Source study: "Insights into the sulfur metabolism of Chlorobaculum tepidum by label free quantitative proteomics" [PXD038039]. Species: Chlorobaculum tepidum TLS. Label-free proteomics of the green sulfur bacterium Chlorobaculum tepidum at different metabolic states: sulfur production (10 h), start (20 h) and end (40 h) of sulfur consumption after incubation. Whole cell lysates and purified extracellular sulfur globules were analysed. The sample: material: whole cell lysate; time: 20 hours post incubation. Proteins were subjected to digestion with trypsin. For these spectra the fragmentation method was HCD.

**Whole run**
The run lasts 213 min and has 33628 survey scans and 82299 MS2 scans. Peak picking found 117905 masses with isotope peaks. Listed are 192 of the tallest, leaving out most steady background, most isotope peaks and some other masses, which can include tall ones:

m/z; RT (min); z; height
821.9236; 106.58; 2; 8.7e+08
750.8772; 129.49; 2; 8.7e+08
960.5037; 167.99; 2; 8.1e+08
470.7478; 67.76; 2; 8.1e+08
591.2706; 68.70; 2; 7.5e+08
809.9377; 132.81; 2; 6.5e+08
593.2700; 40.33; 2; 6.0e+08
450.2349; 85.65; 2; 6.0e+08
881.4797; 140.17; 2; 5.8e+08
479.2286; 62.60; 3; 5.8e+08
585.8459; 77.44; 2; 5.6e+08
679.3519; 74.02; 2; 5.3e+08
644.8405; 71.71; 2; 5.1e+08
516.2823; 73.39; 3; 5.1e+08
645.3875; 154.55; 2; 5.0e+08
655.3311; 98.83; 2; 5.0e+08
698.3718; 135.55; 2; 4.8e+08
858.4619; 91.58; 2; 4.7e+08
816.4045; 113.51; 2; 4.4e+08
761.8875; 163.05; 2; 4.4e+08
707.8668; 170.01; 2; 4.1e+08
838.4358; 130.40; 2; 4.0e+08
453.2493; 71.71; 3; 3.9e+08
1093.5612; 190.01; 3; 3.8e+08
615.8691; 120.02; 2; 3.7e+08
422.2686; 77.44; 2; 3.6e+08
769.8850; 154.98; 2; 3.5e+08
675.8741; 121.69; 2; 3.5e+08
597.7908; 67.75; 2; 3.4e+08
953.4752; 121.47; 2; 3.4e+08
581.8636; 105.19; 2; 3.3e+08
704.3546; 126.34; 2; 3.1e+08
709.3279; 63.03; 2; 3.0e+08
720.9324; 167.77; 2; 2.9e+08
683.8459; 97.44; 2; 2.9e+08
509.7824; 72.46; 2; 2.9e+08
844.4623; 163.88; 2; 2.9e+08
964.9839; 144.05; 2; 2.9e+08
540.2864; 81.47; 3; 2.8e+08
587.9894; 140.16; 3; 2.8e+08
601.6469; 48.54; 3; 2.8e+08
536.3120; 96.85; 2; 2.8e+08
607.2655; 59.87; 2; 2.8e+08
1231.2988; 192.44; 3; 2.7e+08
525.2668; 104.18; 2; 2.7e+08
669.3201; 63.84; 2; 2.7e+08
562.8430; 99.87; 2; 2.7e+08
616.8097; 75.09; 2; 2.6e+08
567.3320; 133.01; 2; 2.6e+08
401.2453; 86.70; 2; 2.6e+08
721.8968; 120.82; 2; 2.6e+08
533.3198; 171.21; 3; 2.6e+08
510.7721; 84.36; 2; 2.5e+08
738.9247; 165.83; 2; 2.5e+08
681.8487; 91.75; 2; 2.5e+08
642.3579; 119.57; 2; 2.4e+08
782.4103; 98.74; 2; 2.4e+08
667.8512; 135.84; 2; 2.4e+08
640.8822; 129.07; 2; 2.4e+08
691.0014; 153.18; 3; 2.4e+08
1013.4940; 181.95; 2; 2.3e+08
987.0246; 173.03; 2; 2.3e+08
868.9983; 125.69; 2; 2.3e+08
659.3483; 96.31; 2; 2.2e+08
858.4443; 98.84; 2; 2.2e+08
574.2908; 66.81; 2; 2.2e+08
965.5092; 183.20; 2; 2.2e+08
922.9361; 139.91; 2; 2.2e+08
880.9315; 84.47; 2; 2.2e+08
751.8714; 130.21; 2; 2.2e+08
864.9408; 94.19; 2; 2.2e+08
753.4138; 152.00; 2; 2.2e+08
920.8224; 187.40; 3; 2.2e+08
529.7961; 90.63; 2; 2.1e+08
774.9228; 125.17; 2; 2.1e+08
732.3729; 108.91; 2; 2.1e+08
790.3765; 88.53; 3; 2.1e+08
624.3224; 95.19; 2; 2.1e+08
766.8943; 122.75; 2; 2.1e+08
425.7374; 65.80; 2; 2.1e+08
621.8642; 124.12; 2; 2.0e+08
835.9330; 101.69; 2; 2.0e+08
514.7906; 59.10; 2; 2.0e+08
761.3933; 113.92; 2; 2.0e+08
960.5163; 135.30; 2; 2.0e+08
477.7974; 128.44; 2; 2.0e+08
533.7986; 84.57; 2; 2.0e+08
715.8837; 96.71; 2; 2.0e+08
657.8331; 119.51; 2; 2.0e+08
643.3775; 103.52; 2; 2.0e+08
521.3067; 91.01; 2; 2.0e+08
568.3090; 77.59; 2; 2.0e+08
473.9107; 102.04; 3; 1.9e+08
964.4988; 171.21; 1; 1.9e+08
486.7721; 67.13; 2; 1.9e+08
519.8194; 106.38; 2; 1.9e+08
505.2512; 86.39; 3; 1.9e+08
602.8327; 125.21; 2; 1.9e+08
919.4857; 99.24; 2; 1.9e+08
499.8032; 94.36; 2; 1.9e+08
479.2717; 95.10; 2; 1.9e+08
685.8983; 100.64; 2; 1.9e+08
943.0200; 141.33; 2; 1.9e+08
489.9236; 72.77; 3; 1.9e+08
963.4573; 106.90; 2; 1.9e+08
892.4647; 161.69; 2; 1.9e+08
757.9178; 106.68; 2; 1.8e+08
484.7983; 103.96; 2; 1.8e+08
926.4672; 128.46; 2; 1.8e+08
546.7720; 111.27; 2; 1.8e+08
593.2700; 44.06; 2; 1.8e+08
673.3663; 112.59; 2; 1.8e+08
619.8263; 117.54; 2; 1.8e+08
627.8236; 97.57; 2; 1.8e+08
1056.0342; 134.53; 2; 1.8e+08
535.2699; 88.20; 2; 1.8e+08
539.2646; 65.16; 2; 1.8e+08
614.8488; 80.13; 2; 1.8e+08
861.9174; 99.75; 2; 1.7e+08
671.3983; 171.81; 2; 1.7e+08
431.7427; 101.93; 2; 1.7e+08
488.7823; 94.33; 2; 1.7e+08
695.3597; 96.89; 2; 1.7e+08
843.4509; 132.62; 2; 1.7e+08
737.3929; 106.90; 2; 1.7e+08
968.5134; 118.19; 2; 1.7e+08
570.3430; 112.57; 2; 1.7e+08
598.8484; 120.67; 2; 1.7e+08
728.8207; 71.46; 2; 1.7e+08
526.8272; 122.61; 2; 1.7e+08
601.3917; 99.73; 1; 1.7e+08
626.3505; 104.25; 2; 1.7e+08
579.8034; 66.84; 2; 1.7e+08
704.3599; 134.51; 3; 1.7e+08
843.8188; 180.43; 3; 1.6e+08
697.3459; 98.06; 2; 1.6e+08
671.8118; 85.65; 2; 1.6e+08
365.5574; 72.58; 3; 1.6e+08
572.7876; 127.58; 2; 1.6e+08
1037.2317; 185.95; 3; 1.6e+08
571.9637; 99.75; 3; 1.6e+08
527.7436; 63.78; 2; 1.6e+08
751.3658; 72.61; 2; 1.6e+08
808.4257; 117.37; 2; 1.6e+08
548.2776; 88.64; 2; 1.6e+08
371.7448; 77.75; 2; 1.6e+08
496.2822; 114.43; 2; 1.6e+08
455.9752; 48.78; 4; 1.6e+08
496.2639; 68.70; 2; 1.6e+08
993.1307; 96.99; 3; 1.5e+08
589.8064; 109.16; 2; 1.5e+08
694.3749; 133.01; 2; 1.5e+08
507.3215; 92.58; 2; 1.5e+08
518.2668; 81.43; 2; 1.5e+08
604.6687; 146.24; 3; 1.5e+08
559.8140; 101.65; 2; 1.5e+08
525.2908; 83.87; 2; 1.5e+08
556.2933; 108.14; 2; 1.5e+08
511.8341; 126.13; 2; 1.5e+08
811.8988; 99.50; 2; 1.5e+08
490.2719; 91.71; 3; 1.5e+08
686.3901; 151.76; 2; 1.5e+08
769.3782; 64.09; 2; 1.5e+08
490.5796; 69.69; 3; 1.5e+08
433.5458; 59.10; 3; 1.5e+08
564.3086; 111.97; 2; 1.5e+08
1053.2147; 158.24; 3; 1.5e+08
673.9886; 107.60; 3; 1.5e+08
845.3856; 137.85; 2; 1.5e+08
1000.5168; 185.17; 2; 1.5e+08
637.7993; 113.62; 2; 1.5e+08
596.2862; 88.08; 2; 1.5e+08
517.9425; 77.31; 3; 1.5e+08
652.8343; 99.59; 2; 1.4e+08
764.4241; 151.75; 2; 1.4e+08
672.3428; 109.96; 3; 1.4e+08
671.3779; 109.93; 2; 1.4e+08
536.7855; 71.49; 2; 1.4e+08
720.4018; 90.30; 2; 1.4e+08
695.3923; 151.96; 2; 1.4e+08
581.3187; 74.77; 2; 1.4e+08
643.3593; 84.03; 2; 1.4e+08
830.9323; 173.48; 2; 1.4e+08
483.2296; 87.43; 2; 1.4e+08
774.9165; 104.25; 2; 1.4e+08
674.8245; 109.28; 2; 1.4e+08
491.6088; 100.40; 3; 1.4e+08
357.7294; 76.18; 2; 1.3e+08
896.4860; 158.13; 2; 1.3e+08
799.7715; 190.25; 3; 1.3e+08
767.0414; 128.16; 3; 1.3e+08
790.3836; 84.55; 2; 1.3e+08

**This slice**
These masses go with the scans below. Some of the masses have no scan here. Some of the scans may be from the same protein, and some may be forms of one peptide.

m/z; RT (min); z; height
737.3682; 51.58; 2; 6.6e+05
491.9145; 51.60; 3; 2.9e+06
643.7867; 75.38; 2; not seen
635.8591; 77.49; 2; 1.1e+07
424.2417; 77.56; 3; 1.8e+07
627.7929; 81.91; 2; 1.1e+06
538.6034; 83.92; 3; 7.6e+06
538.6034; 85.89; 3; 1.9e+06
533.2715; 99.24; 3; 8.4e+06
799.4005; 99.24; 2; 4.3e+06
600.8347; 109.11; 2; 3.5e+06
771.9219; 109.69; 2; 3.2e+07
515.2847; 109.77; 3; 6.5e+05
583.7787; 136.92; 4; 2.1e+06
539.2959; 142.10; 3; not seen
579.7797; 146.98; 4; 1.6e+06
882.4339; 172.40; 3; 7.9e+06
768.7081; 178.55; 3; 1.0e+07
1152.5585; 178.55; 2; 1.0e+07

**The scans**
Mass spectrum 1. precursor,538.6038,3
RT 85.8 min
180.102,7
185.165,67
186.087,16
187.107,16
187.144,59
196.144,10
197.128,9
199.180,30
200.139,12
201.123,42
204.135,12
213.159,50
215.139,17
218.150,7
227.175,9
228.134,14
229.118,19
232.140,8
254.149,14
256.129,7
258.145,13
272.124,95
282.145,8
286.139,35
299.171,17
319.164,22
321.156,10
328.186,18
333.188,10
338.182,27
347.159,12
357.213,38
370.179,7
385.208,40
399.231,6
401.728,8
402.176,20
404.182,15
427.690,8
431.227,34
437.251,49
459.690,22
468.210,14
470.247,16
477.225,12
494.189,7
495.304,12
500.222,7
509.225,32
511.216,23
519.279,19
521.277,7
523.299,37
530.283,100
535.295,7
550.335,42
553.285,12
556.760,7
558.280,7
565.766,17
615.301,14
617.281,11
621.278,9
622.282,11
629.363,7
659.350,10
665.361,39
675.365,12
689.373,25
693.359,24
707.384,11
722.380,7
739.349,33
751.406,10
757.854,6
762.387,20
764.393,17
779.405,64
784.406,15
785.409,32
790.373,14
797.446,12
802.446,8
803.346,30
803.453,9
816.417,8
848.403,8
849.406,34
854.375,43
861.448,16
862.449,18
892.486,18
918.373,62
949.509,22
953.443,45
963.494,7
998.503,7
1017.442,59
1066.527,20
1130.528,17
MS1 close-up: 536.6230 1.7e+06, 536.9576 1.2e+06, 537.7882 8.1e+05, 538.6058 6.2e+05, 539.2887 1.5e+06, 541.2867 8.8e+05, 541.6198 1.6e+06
First choice: VGDIVIVDGEM[Oxidation]HTGR
Est. probability: 99%
Alternative assignments: none
From: Fumarate hydratase class I (fumA, Q8KE57)
Annotation:
232.140,y2
272.124,b3
286.139,int GDI
328.186,int DIV
333.188,y3
357.213,a4
370.179,y7-CH4SO++
385.208,b4
402.176,y7++
427.690,y8-CH4SO++
459.690,y8++
470.247,y4
477.225,y9-CH4SO++
500.222,y9-H2O++
509.225,y9++
553.285,y5-CH4SO
556.760,y10-H2O++
565.766,y10++
615.301,y11++
617.281,y5
739.349,y7-CH4SO
803.346,y7
854.375,y8-CH4SO
918.373,y8
953.443,y9-CH4SO
1017.442,y9
1066.527,y10-CH4SO
1130.528,y10
Likely interfering peptide: QGINDIVYR (2+, m/z 539.29): b2 186.087, b3 299.171, y2 338.182, y3 437.251, y4 550.335, y5 665.361, y6 779.405, y7 892.486, y8 949.509

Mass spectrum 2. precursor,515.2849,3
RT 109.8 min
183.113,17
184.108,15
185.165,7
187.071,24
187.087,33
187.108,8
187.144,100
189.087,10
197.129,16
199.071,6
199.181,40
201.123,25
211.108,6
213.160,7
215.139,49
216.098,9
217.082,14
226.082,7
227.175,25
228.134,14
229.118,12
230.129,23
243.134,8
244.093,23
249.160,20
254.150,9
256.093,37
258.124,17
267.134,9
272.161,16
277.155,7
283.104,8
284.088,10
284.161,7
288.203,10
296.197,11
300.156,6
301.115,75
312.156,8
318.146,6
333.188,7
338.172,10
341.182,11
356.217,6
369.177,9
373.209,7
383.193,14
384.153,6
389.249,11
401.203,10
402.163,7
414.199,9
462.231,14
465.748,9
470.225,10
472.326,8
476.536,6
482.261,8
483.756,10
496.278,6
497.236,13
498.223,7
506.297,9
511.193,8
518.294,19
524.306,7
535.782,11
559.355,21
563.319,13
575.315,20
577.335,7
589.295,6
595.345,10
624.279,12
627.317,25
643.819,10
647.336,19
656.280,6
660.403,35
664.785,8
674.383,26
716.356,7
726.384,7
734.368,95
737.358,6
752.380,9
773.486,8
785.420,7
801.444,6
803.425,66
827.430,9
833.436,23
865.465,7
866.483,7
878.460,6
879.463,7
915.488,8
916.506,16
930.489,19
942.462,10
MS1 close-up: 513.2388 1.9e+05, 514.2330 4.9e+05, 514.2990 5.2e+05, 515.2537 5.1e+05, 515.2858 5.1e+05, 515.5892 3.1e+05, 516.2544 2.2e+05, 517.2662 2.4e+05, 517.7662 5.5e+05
First choice: EVVLTAPVSEETIR with an M+1 precursor
Est. probability: 99%
Alternative assignments: none
From: Fumarate hydratase class I (fumA, Q8KE57)
Annotation:
201.123,a2
211.108,b2-H2O
229.118,b2
288.203,y2
389.249,y3
465.748,y8++
518.294,y4
524.306,b5-H2O
595.345,b6-H2O
647.336,y5
716.356,y6-H2O
734.368,y6
833.436,y7
930.489,y8

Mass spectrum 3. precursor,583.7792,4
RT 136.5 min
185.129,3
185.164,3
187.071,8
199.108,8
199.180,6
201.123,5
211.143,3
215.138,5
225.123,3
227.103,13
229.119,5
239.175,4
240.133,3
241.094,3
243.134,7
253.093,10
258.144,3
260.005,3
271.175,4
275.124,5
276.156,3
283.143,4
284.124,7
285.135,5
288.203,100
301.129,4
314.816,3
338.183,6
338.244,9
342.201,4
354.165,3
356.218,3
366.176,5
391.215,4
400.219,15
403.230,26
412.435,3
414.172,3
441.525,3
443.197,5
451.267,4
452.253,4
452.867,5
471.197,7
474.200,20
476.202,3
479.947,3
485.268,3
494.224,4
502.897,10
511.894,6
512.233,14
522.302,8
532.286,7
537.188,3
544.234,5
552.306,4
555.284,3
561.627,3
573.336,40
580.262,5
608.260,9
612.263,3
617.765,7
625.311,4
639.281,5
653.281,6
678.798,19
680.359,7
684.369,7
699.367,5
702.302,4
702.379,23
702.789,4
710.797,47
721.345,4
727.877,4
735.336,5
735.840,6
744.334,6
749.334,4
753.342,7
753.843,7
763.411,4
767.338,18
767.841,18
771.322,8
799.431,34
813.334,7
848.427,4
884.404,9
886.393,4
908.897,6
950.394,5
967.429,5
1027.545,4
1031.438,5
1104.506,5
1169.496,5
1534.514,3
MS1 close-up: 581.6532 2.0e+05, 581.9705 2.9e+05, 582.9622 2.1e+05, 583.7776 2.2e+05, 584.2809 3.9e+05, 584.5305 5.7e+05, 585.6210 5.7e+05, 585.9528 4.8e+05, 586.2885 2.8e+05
First choice: DAFHHYIM[Oxidation]HHDLPEGLDIR
Est. probability: 99%
Alternative assignments: none
From: Fumarate hydratase class I (fumA, Q8KE57)
Annotation:
187.071,b2
199.108,int PE-CO
201.123,int DL-CO
211.143,int LP
227.103,int PE
229.119,int DL
253.093,int HD
271.175,y2-NH3
275.124,int HH
284.124,int PEG
285.135,int FH
288.203,y2
301.129,int HY
342.201,int LDI
366.176,int HDL
391.215,y7-H2O++
400.219,y7++
403.230,y3
471.197,b4
474.200,b11+++
511.894,b12+++
512.233,int PEGLD
537.188,int M[Oxidation]HHD
573.336,y5
580.262,a5
608.260,b5
653.281,b10++
684.369,y6-H2O
702.379,y6
710.797,b11++
767.338,b12++
767.841,b12++ 13C
771.322,b6
799.431,y7
884.404,b7
908.897,b15++
1027.545,y9
1031.438,b8
1104.506,b9-CH4SO

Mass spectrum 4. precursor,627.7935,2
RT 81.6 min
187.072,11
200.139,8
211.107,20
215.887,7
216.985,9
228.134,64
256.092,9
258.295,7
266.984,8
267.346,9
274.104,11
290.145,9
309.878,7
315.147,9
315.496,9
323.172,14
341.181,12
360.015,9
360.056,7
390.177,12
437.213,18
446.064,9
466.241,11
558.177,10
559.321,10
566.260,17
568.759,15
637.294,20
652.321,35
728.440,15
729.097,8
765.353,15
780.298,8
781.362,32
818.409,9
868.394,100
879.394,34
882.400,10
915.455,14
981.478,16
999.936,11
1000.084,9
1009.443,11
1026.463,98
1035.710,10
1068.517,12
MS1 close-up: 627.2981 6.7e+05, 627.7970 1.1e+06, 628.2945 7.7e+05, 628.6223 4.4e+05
First choice: EGSISEWQYR
Est. probability: 99%
Alternative assignments: none
From: Fumarate hydratase class I (fumA, Q8KE57)
Annotation:
187.072,b2
256.092,b3-H2O
274.104,b3
466.241,y3
652.321,y4
781.362,y5
868.394,y6
981.478,y7
1068.517,y8
Likely interfering peptide: VQFNQAEFDR (2+, m/z 627.30): b2 228.134, y2 290.145, y3 437.213, y4 566.260, y5 637.294, y6 765.353, y7 879.394, y8 1026.463

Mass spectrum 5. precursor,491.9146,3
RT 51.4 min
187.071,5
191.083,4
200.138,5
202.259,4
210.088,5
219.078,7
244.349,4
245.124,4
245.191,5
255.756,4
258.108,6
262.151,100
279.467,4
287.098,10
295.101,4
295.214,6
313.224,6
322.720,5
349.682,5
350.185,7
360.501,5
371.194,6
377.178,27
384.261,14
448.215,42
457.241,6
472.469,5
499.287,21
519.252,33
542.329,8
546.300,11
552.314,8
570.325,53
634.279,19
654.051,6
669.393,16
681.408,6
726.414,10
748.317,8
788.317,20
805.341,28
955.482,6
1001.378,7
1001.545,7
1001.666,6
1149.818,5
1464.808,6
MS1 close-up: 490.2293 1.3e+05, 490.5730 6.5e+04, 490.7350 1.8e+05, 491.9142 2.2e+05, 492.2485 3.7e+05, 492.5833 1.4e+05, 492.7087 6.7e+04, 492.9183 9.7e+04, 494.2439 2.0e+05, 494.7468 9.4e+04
First choice: KAIADAVGNDAADSR
Est. probability: 99%
Alternative assignments: none
From: Fumarate hydratase class I (fumA, Q8KE57)
Annotation:
187.071,int AD
200.138,b2
245.124,y2-NH3
258.108,int ADA
262.151,y2
287.098,int GND
295.214,b3-H2O
313.224,b3
371.194,int AIAD
377.178,y3
384.261,b4
448.215,y4
499.287,b5
519.252,y5
542.329,a6
552.314,b6-H2O
570.325,b6
634.279,y6
669.393,b7
726.414,b8
748.317,y7
788.317,y8-NH3
805.341,y8
955.482,b10

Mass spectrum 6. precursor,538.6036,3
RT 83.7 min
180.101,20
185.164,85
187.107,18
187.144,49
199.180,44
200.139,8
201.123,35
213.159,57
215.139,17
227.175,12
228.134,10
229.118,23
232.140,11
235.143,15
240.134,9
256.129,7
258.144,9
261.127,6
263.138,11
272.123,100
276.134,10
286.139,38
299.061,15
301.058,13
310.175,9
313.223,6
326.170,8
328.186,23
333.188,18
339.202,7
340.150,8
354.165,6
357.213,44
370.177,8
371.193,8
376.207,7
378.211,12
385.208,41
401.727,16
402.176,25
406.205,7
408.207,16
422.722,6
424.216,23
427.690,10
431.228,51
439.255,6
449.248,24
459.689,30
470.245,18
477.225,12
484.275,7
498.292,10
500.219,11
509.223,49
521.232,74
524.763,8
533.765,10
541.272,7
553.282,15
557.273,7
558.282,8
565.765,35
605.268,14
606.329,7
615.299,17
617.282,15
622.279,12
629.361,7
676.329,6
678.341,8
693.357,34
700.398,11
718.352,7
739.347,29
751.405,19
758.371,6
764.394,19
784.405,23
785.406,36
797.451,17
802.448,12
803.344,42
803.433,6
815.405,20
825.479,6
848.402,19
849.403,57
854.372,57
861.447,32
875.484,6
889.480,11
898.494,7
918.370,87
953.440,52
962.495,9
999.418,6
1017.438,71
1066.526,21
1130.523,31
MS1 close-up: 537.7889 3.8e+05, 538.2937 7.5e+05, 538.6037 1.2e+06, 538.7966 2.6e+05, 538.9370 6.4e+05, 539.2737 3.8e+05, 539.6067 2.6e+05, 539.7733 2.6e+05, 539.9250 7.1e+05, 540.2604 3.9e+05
Same precursor as scan 1, but 2 min earlier. Recurring here: scan 1's y7++, y8, y8++, y9, y9++, y10, y10++ and y11++.
First choice: VGDIVIVDGEM[Oxidation]HTGR
Est. probability: 99%
Alternative assignments: none
From: Fumarate hydratase class I (fumA, Q8KE57)
Annotation:
232.140,y2
272.123,b3
286.139,int GDI
328.186,int DIV
333.188,y3
357.213,a4
370.177,y7-CH4SO++
385.208,b4
402.176,y7++
427.690,y8-CH4SO++
459.689,y8++
470.245,y4
477.225,y9-CH4SO++
484.275,b5
500.219,y9-H2O++
509.223,y9++
533.765,y10-CH4SO++
553.282,y5-CH4SO
565.765,y10++
615.299,y11++
617.282,y5
739.347,y7-CH4SO
803.344,y7
854.372,y8-CH4SO
918.370,y8
953.440,y9-CH4SO
1017.438,y9
1066.526,y10-CH4SO
1130.523,y10

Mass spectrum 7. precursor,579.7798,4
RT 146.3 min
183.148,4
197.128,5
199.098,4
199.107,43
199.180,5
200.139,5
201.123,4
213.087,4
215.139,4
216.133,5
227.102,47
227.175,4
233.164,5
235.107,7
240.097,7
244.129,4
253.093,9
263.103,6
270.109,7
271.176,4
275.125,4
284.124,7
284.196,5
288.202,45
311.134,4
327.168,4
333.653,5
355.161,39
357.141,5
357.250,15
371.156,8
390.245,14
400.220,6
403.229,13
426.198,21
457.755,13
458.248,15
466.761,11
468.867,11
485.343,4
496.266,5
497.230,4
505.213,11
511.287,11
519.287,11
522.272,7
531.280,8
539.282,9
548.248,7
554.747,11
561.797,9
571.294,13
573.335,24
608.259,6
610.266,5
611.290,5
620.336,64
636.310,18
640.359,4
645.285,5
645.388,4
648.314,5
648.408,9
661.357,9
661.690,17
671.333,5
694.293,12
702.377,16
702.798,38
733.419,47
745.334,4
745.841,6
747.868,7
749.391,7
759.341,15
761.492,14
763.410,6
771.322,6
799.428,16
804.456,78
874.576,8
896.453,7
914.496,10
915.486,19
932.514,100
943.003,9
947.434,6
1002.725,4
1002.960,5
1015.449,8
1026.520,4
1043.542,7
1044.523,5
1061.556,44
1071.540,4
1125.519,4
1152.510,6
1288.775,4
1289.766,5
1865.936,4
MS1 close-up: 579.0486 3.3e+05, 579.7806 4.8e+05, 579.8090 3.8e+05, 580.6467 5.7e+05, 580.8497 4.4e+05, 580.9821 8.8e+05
Relative to scan 3, this peptide measures about 16.00 Da lighter. The peaks in common include scan 3's b5, b6, y2, y3, y5, y6, y7 and y7++. Moved by the same mass, divided by the ion's charge: that scan's b8 to 1015.449, b10++ to 645.285, b11++ to 702.798, b11+++ to 468.867, b12++ to 759.341.
First choice: DAFHHYIMHHDLPEGLDIR
Est. probability: 99%
Alternative assignments: none
From: Fumarate hydratase class I (fumA, Q8KE57)
Annotation:
271.176,y2-NH3
284.124,int PEG
288.202,y2
400.220,y7++
403.229,y3
468.867,b11+++
573.335,y5
608.259,b5
645.285,b10++
702.377,y6
702.798,b11++
759.341,b12++
771.322,b6
799.428,y7
1015.449,b8
1152.510,b9
Likely interfering peptide: AVYPGTDWHPAM[Oxidation]VLIYKPLK (4+, m/z 579.56): y3 357.250, y4 485.343, y5 648.408, y6 761.492, y7 874.576, y11 1288.775

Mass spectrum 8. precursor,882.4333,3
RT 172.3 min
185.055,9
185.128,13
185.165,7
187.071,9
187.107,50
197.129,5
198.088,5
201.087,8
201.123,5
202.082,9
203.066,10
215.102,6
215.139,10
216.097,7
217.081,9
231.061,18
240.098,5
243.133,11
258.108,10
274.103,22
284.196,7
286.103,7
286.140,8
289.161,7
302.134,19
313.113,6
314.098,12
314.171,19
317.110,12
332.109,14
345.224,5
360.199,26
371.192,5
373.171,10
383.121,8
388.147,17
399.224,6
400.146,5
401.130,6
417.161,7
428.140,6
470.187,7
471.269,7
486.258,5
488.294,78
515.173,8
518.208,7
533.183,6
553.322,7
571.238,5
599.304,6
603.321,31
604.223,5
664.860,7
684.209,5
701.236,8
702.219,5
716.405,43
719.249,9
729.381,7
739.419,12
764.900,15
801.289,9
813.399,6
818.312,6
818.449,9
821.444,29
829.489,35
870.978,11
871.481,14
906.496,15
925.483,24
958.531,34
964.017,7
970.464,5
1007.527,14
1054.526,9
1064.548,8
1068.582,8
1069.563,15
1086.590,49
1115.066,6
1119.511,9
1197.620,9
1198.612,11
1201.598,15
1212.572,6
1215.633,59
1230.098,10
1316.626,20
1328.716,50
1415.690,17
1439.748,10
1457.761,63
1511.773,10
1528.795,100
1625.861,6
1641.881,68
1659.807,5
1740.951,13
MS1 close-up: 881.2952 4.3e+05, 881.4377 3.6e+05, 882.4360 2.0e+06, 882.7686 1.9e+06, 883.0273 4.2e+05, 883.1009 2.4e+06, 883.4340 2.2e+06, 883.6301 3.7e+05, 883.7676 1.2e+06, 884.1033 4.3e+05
First choice: SVDDTNSDAVLAELEQEILDKANR
Est. probability: 99%
Alternative assignments: none
From: Fumarate hydratase class I (fumA, Q8KE57)
Annotation:
185.055,int SD-H2O
185.128,int LA
187.071,int DA
187.107,b2
198.088,int TN-H2O
201.087,int AE
202.082,int NS
203.066,int SD
215.102,int VD
215.139,int EL-CO
216.097,int TN
217.081,int DT
231.061,int DD
240.098,int EQ-H2O
243.133,int EL
258.108,int EQ
274.103,int SDA
284.196,int AVL
286.140,int DAV
289.161,y2
302.134,b3
314.098,int DDT-H2O
314.171,int LAE
317.110,int NSD
332.109,int DDT
360.199,y3
371.192,int LEQ
373.171,int SDAV
388.147,int NSDA
399.224,int DAVL
417.161,b4
471.269,y4-NH3
488.294,y4
518.208,b5
603.321,y5
664.860,y11++
716.405,y6
729.381,y12++
764.900,y13++
821.444,y14++
829.489,y7
870.978,y15++
871.481,y15++ 13C
906.496,y16++
958.531,y8
964.017,y17++
1007.527,y18++
1064.548,y19++
1068.582,y9-H2O
1069.563,y9-NH3
1086.590,y9
1115.066,y20++
1197.620,y10-H2O
1198.612,y10-NH3
1215.633,y10
1230.098,y22++
1328.716,y11
1439.748,y12-H2O
1457.761,y12
1511.773,y13-NH3
1528.795,y13
1641.881,y14
1740.951,y15
Likely interfering peptide: GPTGTAGEIGFMIVDFEGESVHAGIR (3+, m/z 883.10): y3 345.224, y5 553.322, y7 739.419, y9 925.483, y10 1054.526, b12 1119.511, y11 1201.598, y12 1316.626, y13 1415.690, y15 1659.807

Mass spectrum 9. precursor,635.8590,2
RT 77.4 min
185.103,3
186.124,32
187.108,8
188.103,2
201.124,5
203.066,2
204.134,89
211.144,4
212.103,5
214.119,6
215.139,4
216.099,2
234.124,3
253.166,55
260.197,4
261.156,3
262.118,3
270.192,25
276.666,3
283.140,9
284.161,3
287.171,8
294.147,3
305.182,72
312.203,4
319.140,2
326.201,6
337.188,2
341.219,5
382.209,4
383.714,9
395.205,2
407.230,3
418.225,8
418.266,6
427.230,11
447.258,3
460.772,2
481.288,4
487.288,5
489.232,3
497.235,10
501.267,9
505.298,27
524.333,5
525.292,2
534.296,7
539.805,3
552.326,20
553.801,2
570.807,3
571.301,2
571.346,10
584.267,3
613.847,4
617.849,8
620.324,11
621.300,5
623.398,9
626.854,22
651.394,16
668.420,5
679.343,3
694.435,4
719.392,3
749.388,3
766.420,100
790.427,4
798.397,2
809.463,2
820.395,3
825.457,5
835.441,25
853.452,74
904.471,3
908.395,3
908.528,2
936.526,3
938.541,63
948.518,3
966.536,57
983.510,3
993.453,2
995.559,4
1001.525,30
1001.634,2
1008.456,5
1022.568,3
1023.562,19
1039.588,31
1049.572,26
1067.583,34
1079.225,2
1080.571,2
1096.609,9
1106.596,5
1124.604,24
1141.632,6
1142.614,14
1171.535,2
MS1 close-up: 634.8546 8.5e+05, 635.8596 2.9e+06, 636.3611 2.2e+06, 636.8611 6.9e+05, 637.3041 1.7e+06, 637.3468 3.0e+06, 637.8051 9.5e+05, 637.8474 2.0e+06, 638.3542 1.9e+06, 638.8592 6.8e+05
First choice: LRPNAVDSLTGK
Est. probability: 99%
Alternative assignments: none
From: Fumarate hydratase class I (fumA, Q8KE57)
Annotation:
186.124,y2-H2O
187.108,y2-NH3
201.124,int SL
203.066,int DS
204.134,y2
212.103,int PN
215.139,int LT
253.166,b2-NH3
270.192,b2
283.140,int PNA
287.171,y3-H2O
305.182,y3
326.201,b6++
382.209,int PNAV
383.714,b7++
418.225,b8-H2O++
418.266,y4
427.230,b8++
481.288,b4
487.288,y5-H2O
497.235,int PNAVD
501.267,y10++
505.298,y5
524.333,a5
525.292,b10-H2O++
534.296,b10++
552.326,b5
553.801,b11-H2O++
570.807,y11-NH3++
584.267,int PNAVDS
620.324,y6
623.398,a6
626.854,precursor-H2O++
651.394,b6
719.392,y7
749.388,b7-NH3
766.420,b7
790.427,y8
825.457,a8
835.441,b8-H2O
853.452,b8
904.471,y9
938.541,a9
948.518,b9-H2O
966.536,b9
983.510,y10-H2O
1001.525,y10
1039.588,a10
1049.572,b10-H2O
1067.583,b10
1096.609,a11
1106.596,b11-H2O
1124.604,b11

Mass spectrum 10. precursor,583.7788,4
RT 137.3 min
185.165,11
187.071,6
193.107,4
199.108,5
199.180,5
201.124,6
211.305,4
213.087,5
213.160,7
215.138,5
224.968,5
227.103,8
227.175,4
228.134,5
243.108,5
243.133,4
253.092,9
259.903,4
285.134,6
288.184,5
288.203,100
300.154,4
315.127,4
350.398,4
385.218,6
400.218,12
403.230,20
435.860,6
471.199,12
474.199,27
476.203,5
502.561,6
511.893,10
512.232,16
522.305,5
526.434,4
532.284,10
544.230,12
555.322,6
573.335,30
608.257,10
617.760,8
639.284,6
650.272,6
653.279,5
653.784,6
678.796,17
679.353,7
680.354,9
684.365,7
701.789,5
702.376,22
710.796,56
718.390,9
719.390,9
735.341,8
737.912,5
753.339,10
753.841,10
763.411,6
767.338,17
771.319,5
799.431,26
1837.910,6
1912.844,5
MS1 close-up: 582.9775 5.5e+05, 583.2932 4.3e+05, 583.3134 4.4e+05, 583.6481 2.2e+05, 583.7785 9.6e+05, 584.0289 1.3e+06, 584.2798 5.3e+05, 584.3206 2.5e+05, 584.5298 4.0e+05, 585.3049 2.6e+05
The same precursor as scan 3. Recurring here: that scan's b12++, b12+++, y2, y3, y5, y6, y7 and y7++.
First choice: DAFHHYIM[Oxidation]HHDLPEGLDIR
Est. probability: 99%
Alternative assignments: none
From: Fumarate hydratase class I (fumA, Q8KE57)
Annotation:
187.071,b2
199.108,int PE-CO
227.103,int PE
253.092,int HD
285.134,int FH
288.203,y2
300.154,int EGL
385.218,y3-H2O
400.218,y7++
403.230,y3
435.860,b10+++
471.199,b4
474.199,b11+++
511.893,b12+++
512.232,int PEGLD
555.322,y5-H2O
573.335,y5
608.257,b5
653.279,b10++
653.784,b10++ 13C
684.365,y6-H2O
701.789,b11-H2O++
702.376,y6
710.796,b11++
767.338,b12++
771.319,b6
799.431,y7

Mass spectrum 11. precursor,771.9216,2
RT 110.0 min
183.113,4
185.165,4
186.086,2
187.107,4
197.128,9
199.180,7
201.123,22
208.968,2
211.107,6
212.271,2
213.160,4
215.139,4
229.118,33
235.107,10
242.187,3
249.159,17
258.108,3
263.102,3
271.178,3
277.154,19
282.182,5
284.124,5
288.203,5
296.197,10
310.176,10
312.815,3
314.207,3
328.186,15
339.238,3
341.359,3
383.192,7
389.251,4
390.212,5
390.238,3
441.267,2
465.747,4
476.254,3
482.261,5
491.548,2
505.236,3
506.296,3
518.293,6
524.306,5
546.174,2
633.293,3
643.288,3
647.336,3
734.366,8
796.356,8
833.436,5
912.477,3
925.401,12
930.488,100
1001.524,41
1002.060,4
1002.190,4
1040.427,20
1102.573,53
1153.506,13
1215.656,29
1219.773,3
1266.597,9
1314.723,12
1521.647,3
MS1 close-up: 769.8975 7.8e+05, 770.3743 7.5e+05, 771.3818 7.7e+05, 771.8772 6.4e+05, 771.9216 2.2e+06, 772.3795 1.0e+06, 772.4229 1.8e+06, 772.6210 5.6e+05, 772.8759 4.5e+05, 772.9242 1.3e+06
First choice: EVVLTAPVSEETIR
Est. probability: 99%
Alternative assignments: none
From: Fumarate hydratase class I (fumA, Q8KE57)
Annotation:
185.165,int VL-CO
187.107,int VS
197.128,int PV
201.123,a2
211.107,b2-H2O
213.160,int VL
215.139,int LT
229.118,b2
271.178,y2-NH3
288.203,y2
296.197,int VLT-H2O
310.176,b3-H2O
314.207,int VLT
328.186,b3
389.251,y3
441.267,b4
465.747,y8++
518.293,y4
524.306,b5-H2O
643.288,int PVSEET
647.336,y5
734.366,y6
833.436,y7
912.477,y8-H2O
930.488,y8
1001.524,y9
1102.573,y10
1215.656,y11
1314.723,y12

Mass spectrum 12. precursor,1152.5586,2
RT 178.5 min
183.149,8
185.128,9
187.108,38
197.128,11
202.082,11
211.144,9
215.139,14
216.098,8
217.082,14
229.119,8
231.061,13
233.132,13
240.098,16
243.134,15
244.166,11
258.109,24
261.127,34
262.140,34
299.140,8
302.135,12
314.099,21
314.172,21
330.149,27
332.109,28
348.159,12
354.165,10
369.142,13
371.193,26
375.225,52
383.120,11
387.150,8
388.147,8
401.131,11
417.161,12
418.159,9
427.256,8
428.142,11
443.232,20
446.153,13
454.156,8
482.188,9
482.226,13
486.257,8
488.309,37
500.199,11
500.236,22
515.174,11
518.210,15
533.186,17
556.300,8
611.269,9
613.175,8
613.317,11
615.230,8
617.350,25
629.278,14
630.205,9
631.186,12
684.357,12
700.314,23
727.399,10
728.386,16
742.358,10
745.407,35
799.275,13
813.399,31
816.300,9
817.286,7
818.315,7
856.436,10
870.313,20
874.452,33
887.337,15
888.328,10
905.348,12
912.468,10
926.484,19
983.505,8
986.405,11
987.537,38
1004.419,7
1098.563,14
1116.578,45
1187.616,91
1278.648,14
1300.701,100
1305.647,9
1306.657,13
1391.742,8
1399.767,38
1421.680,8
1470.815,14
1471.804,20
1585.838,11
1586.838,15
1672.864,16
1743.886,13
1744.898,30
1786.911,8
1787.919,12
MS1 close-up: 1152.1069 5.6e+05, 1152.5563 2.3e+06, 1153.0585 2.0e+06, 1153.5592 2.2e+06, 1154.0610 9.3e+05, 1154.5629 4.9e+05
Relative to scan 8, this peptide measures about 341.18 Da lighter. The peaks in common include scan 8's b2, b3, b4 and b5. Shifted by that mass: that scan's y5 to 262.140 (y2 here), y6 to 375.225 (y3 here), y7 to 488.309 (y4 here), y8 to 617.350 (y5 here), y9 to 745.407 (y6 here).
First choice: SVDDTNSDAVLAELEQEILDK
Est. probability: 99%
Alternative assignments: none
From: Fumarate hydratase class I (fumA, Q8KE57)
Annotation:
185.128,int LA
187.108,b2
202.082,int NS
215.139,int EL-CO
216.098,int TN
217.082,int DT
229.119,int LD
231.061,int DD
240.098,int EQ-H2O
243.134,int EL
258.109,int EQ
262.140,y2
302.135,b3
314.099,int DDT-H2O
314.172,int LAE
332.109,int DDT
369.142,int EQE-H2O
371.193,int LEQ
375.225,y3
387.150,int EQE
388.147,int NSDA
417.161,b4
418.159,int DTNS
427.256,int LAEL
446.153,int DDTN
488.309,y4
500.199,b5-H2O
500.236,int ELEQ
518.210,b5
615.230,b6-NH3
617.350,y5
727.399,y6-H2O
728.386,y6-NH3
745.407,y6
816.300,b8-H2O
817.286,b8-NH3
856.436,y7-H2O
874.452,y7
887.337,b9-H2O
888.328,b9-NH3
905.348,b9
986.405,b10-H2O
987.537,y8
1004.419,b10
1098.563,y9-H2O
1116.578,y9
1187.616,y10
1300.701,y11
1399.767,y12
1470.815,y13
1585.838,y14
1586.838,y14 13C
1672.864,y15
1786.911,y16
1787.919,y16 13C

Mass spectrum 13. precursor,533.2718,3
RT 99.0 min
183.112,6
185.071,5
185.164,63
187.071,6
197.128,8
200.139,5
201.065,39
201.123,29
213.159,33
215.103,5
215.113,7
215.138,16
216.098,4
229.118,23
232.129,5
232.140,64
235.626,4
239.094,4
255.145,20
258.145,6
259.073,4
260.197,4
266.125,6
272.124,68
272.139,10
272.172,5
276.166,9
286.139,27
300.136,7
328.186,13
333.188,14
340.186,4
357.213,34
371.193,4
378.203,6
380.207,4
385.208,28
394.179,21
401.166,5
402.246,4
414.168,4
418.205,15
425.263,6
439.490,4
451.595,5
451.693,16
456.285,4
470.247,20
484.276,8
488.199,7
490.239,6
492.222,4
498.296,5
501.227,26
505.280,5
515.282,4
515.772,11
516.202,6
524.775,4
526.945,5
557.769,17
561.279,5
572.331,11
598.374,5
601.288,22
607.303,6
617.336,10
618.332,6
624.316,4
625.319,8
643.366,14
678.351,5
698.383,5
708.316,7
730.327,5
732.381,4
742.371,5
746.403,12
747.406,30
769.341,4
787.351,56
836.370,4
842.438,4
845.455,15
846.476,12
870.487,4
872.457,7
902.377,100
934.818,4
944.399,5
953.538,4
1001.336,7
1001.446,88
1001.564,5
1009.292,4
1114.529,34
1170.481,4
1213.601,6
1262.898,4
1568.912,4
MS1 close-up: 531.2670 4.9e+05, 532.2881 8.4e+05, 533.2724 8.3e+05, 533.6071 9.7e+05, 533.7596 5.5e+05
Relative to scan 6, this peptide measures about 16.00 Da lighter. Recurring here: scan 6's b3, b4, b5, y2, y3 and y4. Shifted by that mass, divided by the ion's charge: that scan's y5 to 601.288, y7 to 787.351, y7++ to 394.179, y8 to 902.377, y8++ to 451.693.
First choice: VGDIVIVDGEMHTGR
Est. probability: 99%
Alternative assignments: none
From: Fumarate hydratase class I (fumA, Q8KE57)
Annotation:
185.164,int IV-CO
187.071,int GE
201.123,int DI-CO
213.159,int IV
215.103,int VD
215.113,y2-NH3
229.118,int DI
232.140,y2
235.626,y4++
272.124,b3
286.139,int GDI
328.186,int DIV
333.188,y3
357.213,a4
385.208,b4
394.179,y7++
401.166,int VDGE
451.693,y8++
456.285,a5
470.247,y4
484.276,b5
492.222,y9-H2O++
501.227,y9++
557.769,y10++
601.288,y5
607.303,y11++
730.327,y6
769.341,y7-H2O
787.351,y7
902.377,y8
1001.446,y9
1114.529,y10
1213.601,y11

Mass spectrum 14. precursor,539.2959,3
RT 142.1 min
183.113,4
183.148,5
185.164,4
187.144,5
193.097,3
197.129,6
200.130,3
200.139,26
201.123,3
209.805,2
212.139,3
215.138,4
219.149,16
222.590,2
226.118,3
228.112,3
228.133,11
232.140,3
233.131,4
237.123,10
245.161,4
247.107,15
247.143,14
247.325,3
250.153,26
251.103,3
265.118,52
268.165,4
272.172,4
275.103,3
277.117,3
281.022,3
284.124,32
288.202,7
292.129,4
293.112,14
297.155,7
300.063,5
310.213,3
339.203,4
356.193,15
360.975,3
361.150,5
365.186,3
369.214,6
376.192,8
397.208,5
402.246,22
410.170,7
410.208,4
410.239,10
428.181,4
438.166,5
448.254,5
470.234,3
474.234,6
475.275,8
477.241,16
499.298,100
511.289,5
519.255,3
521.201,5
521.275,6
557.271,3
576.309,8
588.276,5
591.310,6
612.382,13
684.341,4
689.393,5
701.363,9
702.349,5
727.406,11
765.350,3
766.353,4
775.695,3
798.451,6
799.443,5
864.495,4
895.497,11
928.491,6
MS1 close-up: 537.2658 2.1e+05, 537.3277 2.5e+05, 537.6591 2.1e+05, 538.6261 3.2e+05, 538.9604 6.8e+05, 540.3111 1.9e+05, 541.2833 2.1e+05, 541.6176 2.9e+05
First choice: NIQYSLPADIPGLGR with an M+2 precursor
Est. probability: 99%
Alternative assignments: none
From: Fumarate hydratase class I (fumA, Q8KE57)
Annotation:
200.139,a2
228.133,b2
232.140,y2
250.153,y5++
268.165,int IPG
284.124,int PAD
356.193,b3
369.214,int SLPA
397.208,int LPAD
402.246,y4
448.254,y9++
499.298,y5
519.255,b4
588.276,b5-H2O
612.382,y6
701.363,b6-H2O
702.349,b6-NH3
727.406,y7
798.451,y8
895.497,y9

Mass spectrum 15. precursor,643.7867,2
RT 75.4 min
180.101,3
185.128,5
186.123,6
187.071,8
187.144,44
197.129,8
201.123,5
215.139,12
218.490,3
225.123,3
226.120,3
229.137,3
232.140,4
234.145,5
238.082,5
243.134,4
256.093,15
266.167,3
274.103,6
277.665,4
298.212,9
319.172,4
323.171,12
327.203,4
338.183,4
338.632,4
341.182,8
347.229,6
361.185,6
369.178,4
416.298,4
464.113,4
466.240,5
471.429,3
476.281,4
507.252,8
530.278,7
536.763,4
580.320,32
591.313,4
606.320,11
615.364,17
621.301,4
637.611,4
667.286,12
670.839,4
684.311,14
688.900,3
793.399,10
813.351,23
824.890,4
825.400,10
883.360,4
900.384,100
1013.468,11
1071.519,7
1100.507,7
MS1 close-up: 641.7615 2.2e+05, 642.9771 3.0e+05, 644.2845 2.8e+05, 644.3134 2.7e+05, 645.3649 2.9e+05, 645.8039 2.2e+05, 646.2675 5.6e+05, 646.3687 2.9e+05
Against scan 4, this peptide measures about 31.99 Da heavier. Recurring here: that scan's b2, b3 and y3. Moved by the same mass: that scan's y4 to 684.311, y5 to 813.351, y6 to 900.384, y7 to 1013.468, y8 to 1100.507.
First choice: EGSISEW[Dioxidation]QYR
Est. probability: 90%
Alternative assignments: none
From: Fumarate hydratase class I (fumA, Q8KE57)
Annotation:
187.071,b2
201.123,int SI
256.093,b3-H2O
274.103,b3
338.183,y2
369.178,b4-H2O
466.240,y3
667.286,y4-NH3
684.311,y4
813.351,y5
883.360,y6-NH3
900.384,y6
1013.468,y7
1100.507,y8

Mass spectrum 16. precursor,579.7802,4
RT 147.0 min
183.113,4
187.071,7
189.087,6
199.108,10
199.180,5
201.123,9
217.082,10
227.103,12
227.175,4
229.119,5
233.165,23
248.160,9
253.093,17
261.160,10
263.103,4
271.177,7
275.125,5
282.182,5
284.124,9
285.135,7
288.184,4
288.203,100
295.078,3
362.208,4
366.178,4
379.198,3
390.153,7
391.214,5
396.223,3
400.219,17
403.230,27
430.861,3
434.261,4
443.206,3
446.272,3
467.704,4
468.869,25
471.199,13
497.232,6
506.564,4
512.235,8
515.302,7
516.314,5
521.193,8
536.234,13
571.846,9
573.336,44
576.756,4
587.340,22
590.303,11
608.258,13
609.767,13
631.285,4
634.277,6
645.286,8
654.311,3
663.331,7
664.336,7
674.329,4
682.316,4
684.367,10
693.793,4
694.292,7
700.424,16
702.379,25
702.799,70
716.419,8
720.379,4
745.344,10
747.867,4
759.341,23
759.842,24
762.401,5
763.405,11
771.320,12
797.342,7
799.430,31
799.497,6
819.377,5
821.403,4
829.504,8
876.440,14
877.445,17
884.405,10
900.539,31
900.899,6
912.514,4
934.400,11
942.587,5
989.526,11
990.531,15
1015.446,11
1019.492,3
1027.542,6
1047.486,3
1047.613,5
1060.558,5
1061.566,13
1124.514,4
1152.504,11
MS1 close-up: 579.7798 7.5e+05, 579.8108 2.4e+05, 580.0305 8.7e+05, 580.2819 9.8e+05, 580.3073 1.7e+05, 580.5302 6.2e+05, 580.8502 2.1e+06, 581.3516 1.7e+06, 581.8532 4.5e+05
The same precursor as scan 7. Recurring here: scan 7's b11+++, b12++, y2, y3, y5, y6, y7 and y7++.
First choice: DAFHHYIMHHDLPEGLDIR
Est. probability: 99%
Alternative assignments: none
From: Fumarate hydratase class I (fumA, Q8KE57)
Annotation:
187.071,b2
199.108,int PE-CO
201.123,int DL-CO
227.103,int PE
229.119,int DL
253.093,int HD
271.177,y2-NH3
275.125,int HH
284.124,int PEG
285.135,int FH
288.203,y2
366.178,int HDL
390.153,int HHD
391.214,y7-H2O++
400.219,y7++
403.230,y3
443.206,a4
468.869,b11+++
471.199,b4
506.564,b12+++
512.235,int PEGLD
516.314,y4
521.193,int MHHD
573.336,y5
576.756,b9++
608.258,b5
645.286,b10++
684.367,y6-H2O
693.793,b11-H2O++
694.292,b11-H2O++ 13C
702.379,y6
702.799,b11++
759.341,b12++
759.842,b12++ 13C
771.320,b6
799.430,y7
884.405,b7
900.899,b15++
912.514,y8
1015.446,b8
1027.542,y9
1124.514,a9
1152.504,b9

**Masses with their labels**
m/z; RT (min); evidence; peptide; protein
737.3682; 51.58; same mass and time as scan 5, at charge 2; KAIADAVGNDAADSR; fumA
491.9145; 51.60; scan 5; KAIADAVGNDAADSR; fumA
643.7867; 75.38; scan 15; EGSISEW[Dioxidation]QYR; fumA
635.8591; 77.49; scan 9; LRPNAVDSLTGK; fumA
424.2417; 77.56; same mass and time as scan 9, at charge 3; LRPNAVDSLTGK; fumA
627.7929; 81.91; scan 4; EGSISEWQYR; fumA
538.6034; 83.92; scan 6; VGDIVIVDGEM[Oxidation]HTGR; fumA
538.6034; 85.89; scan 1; VGDIVIVDGEM[Oxidation]HTGR; fumA
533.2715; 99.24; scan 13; VGDIVIVDGEMHTGR; fumA
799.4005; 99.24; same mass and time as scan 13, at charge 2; VGDIVIVDGEMHTGR; fumA
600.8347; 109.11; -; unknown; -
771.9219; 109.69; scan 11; EVVLTAPVSEETIR; fumA
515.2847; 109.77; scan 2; EVVLTAPVSEETIR with an M+1 precursor; fumA
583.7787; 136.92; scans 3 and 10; DAFHHYIM[Oxidation]HHDLPEGLDIR; fumA
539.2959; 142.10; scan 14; NIQYSLPADIPGLGR with an M+2 precursor; fumA
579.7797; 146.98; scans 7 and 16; DAFHHYIMHHDLPEGLDIR; fumA
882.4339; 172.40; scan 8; SVDDTNSDAVLAELEQEILDKANR; fumA
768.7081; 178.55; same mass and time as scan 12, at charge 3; SVDDTNSDAVLAELEQEILDK; fumA
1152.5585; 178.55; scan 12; SVDDTNSDAVLAELEQEILDK; fumA

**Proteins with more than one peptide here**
- Scans 1, 2, 3, 4, 5, 6, 7, 8, 9, 10, 11, 12, 13, 14, 15 and 16: 9 peptides of Fumarate hydratase class I (fumA, Q8KE57). These scans cover residues 18-32, 93-104, 142-156, 207-230, 281-290, 310-323 and 327-360 of its 503 residues.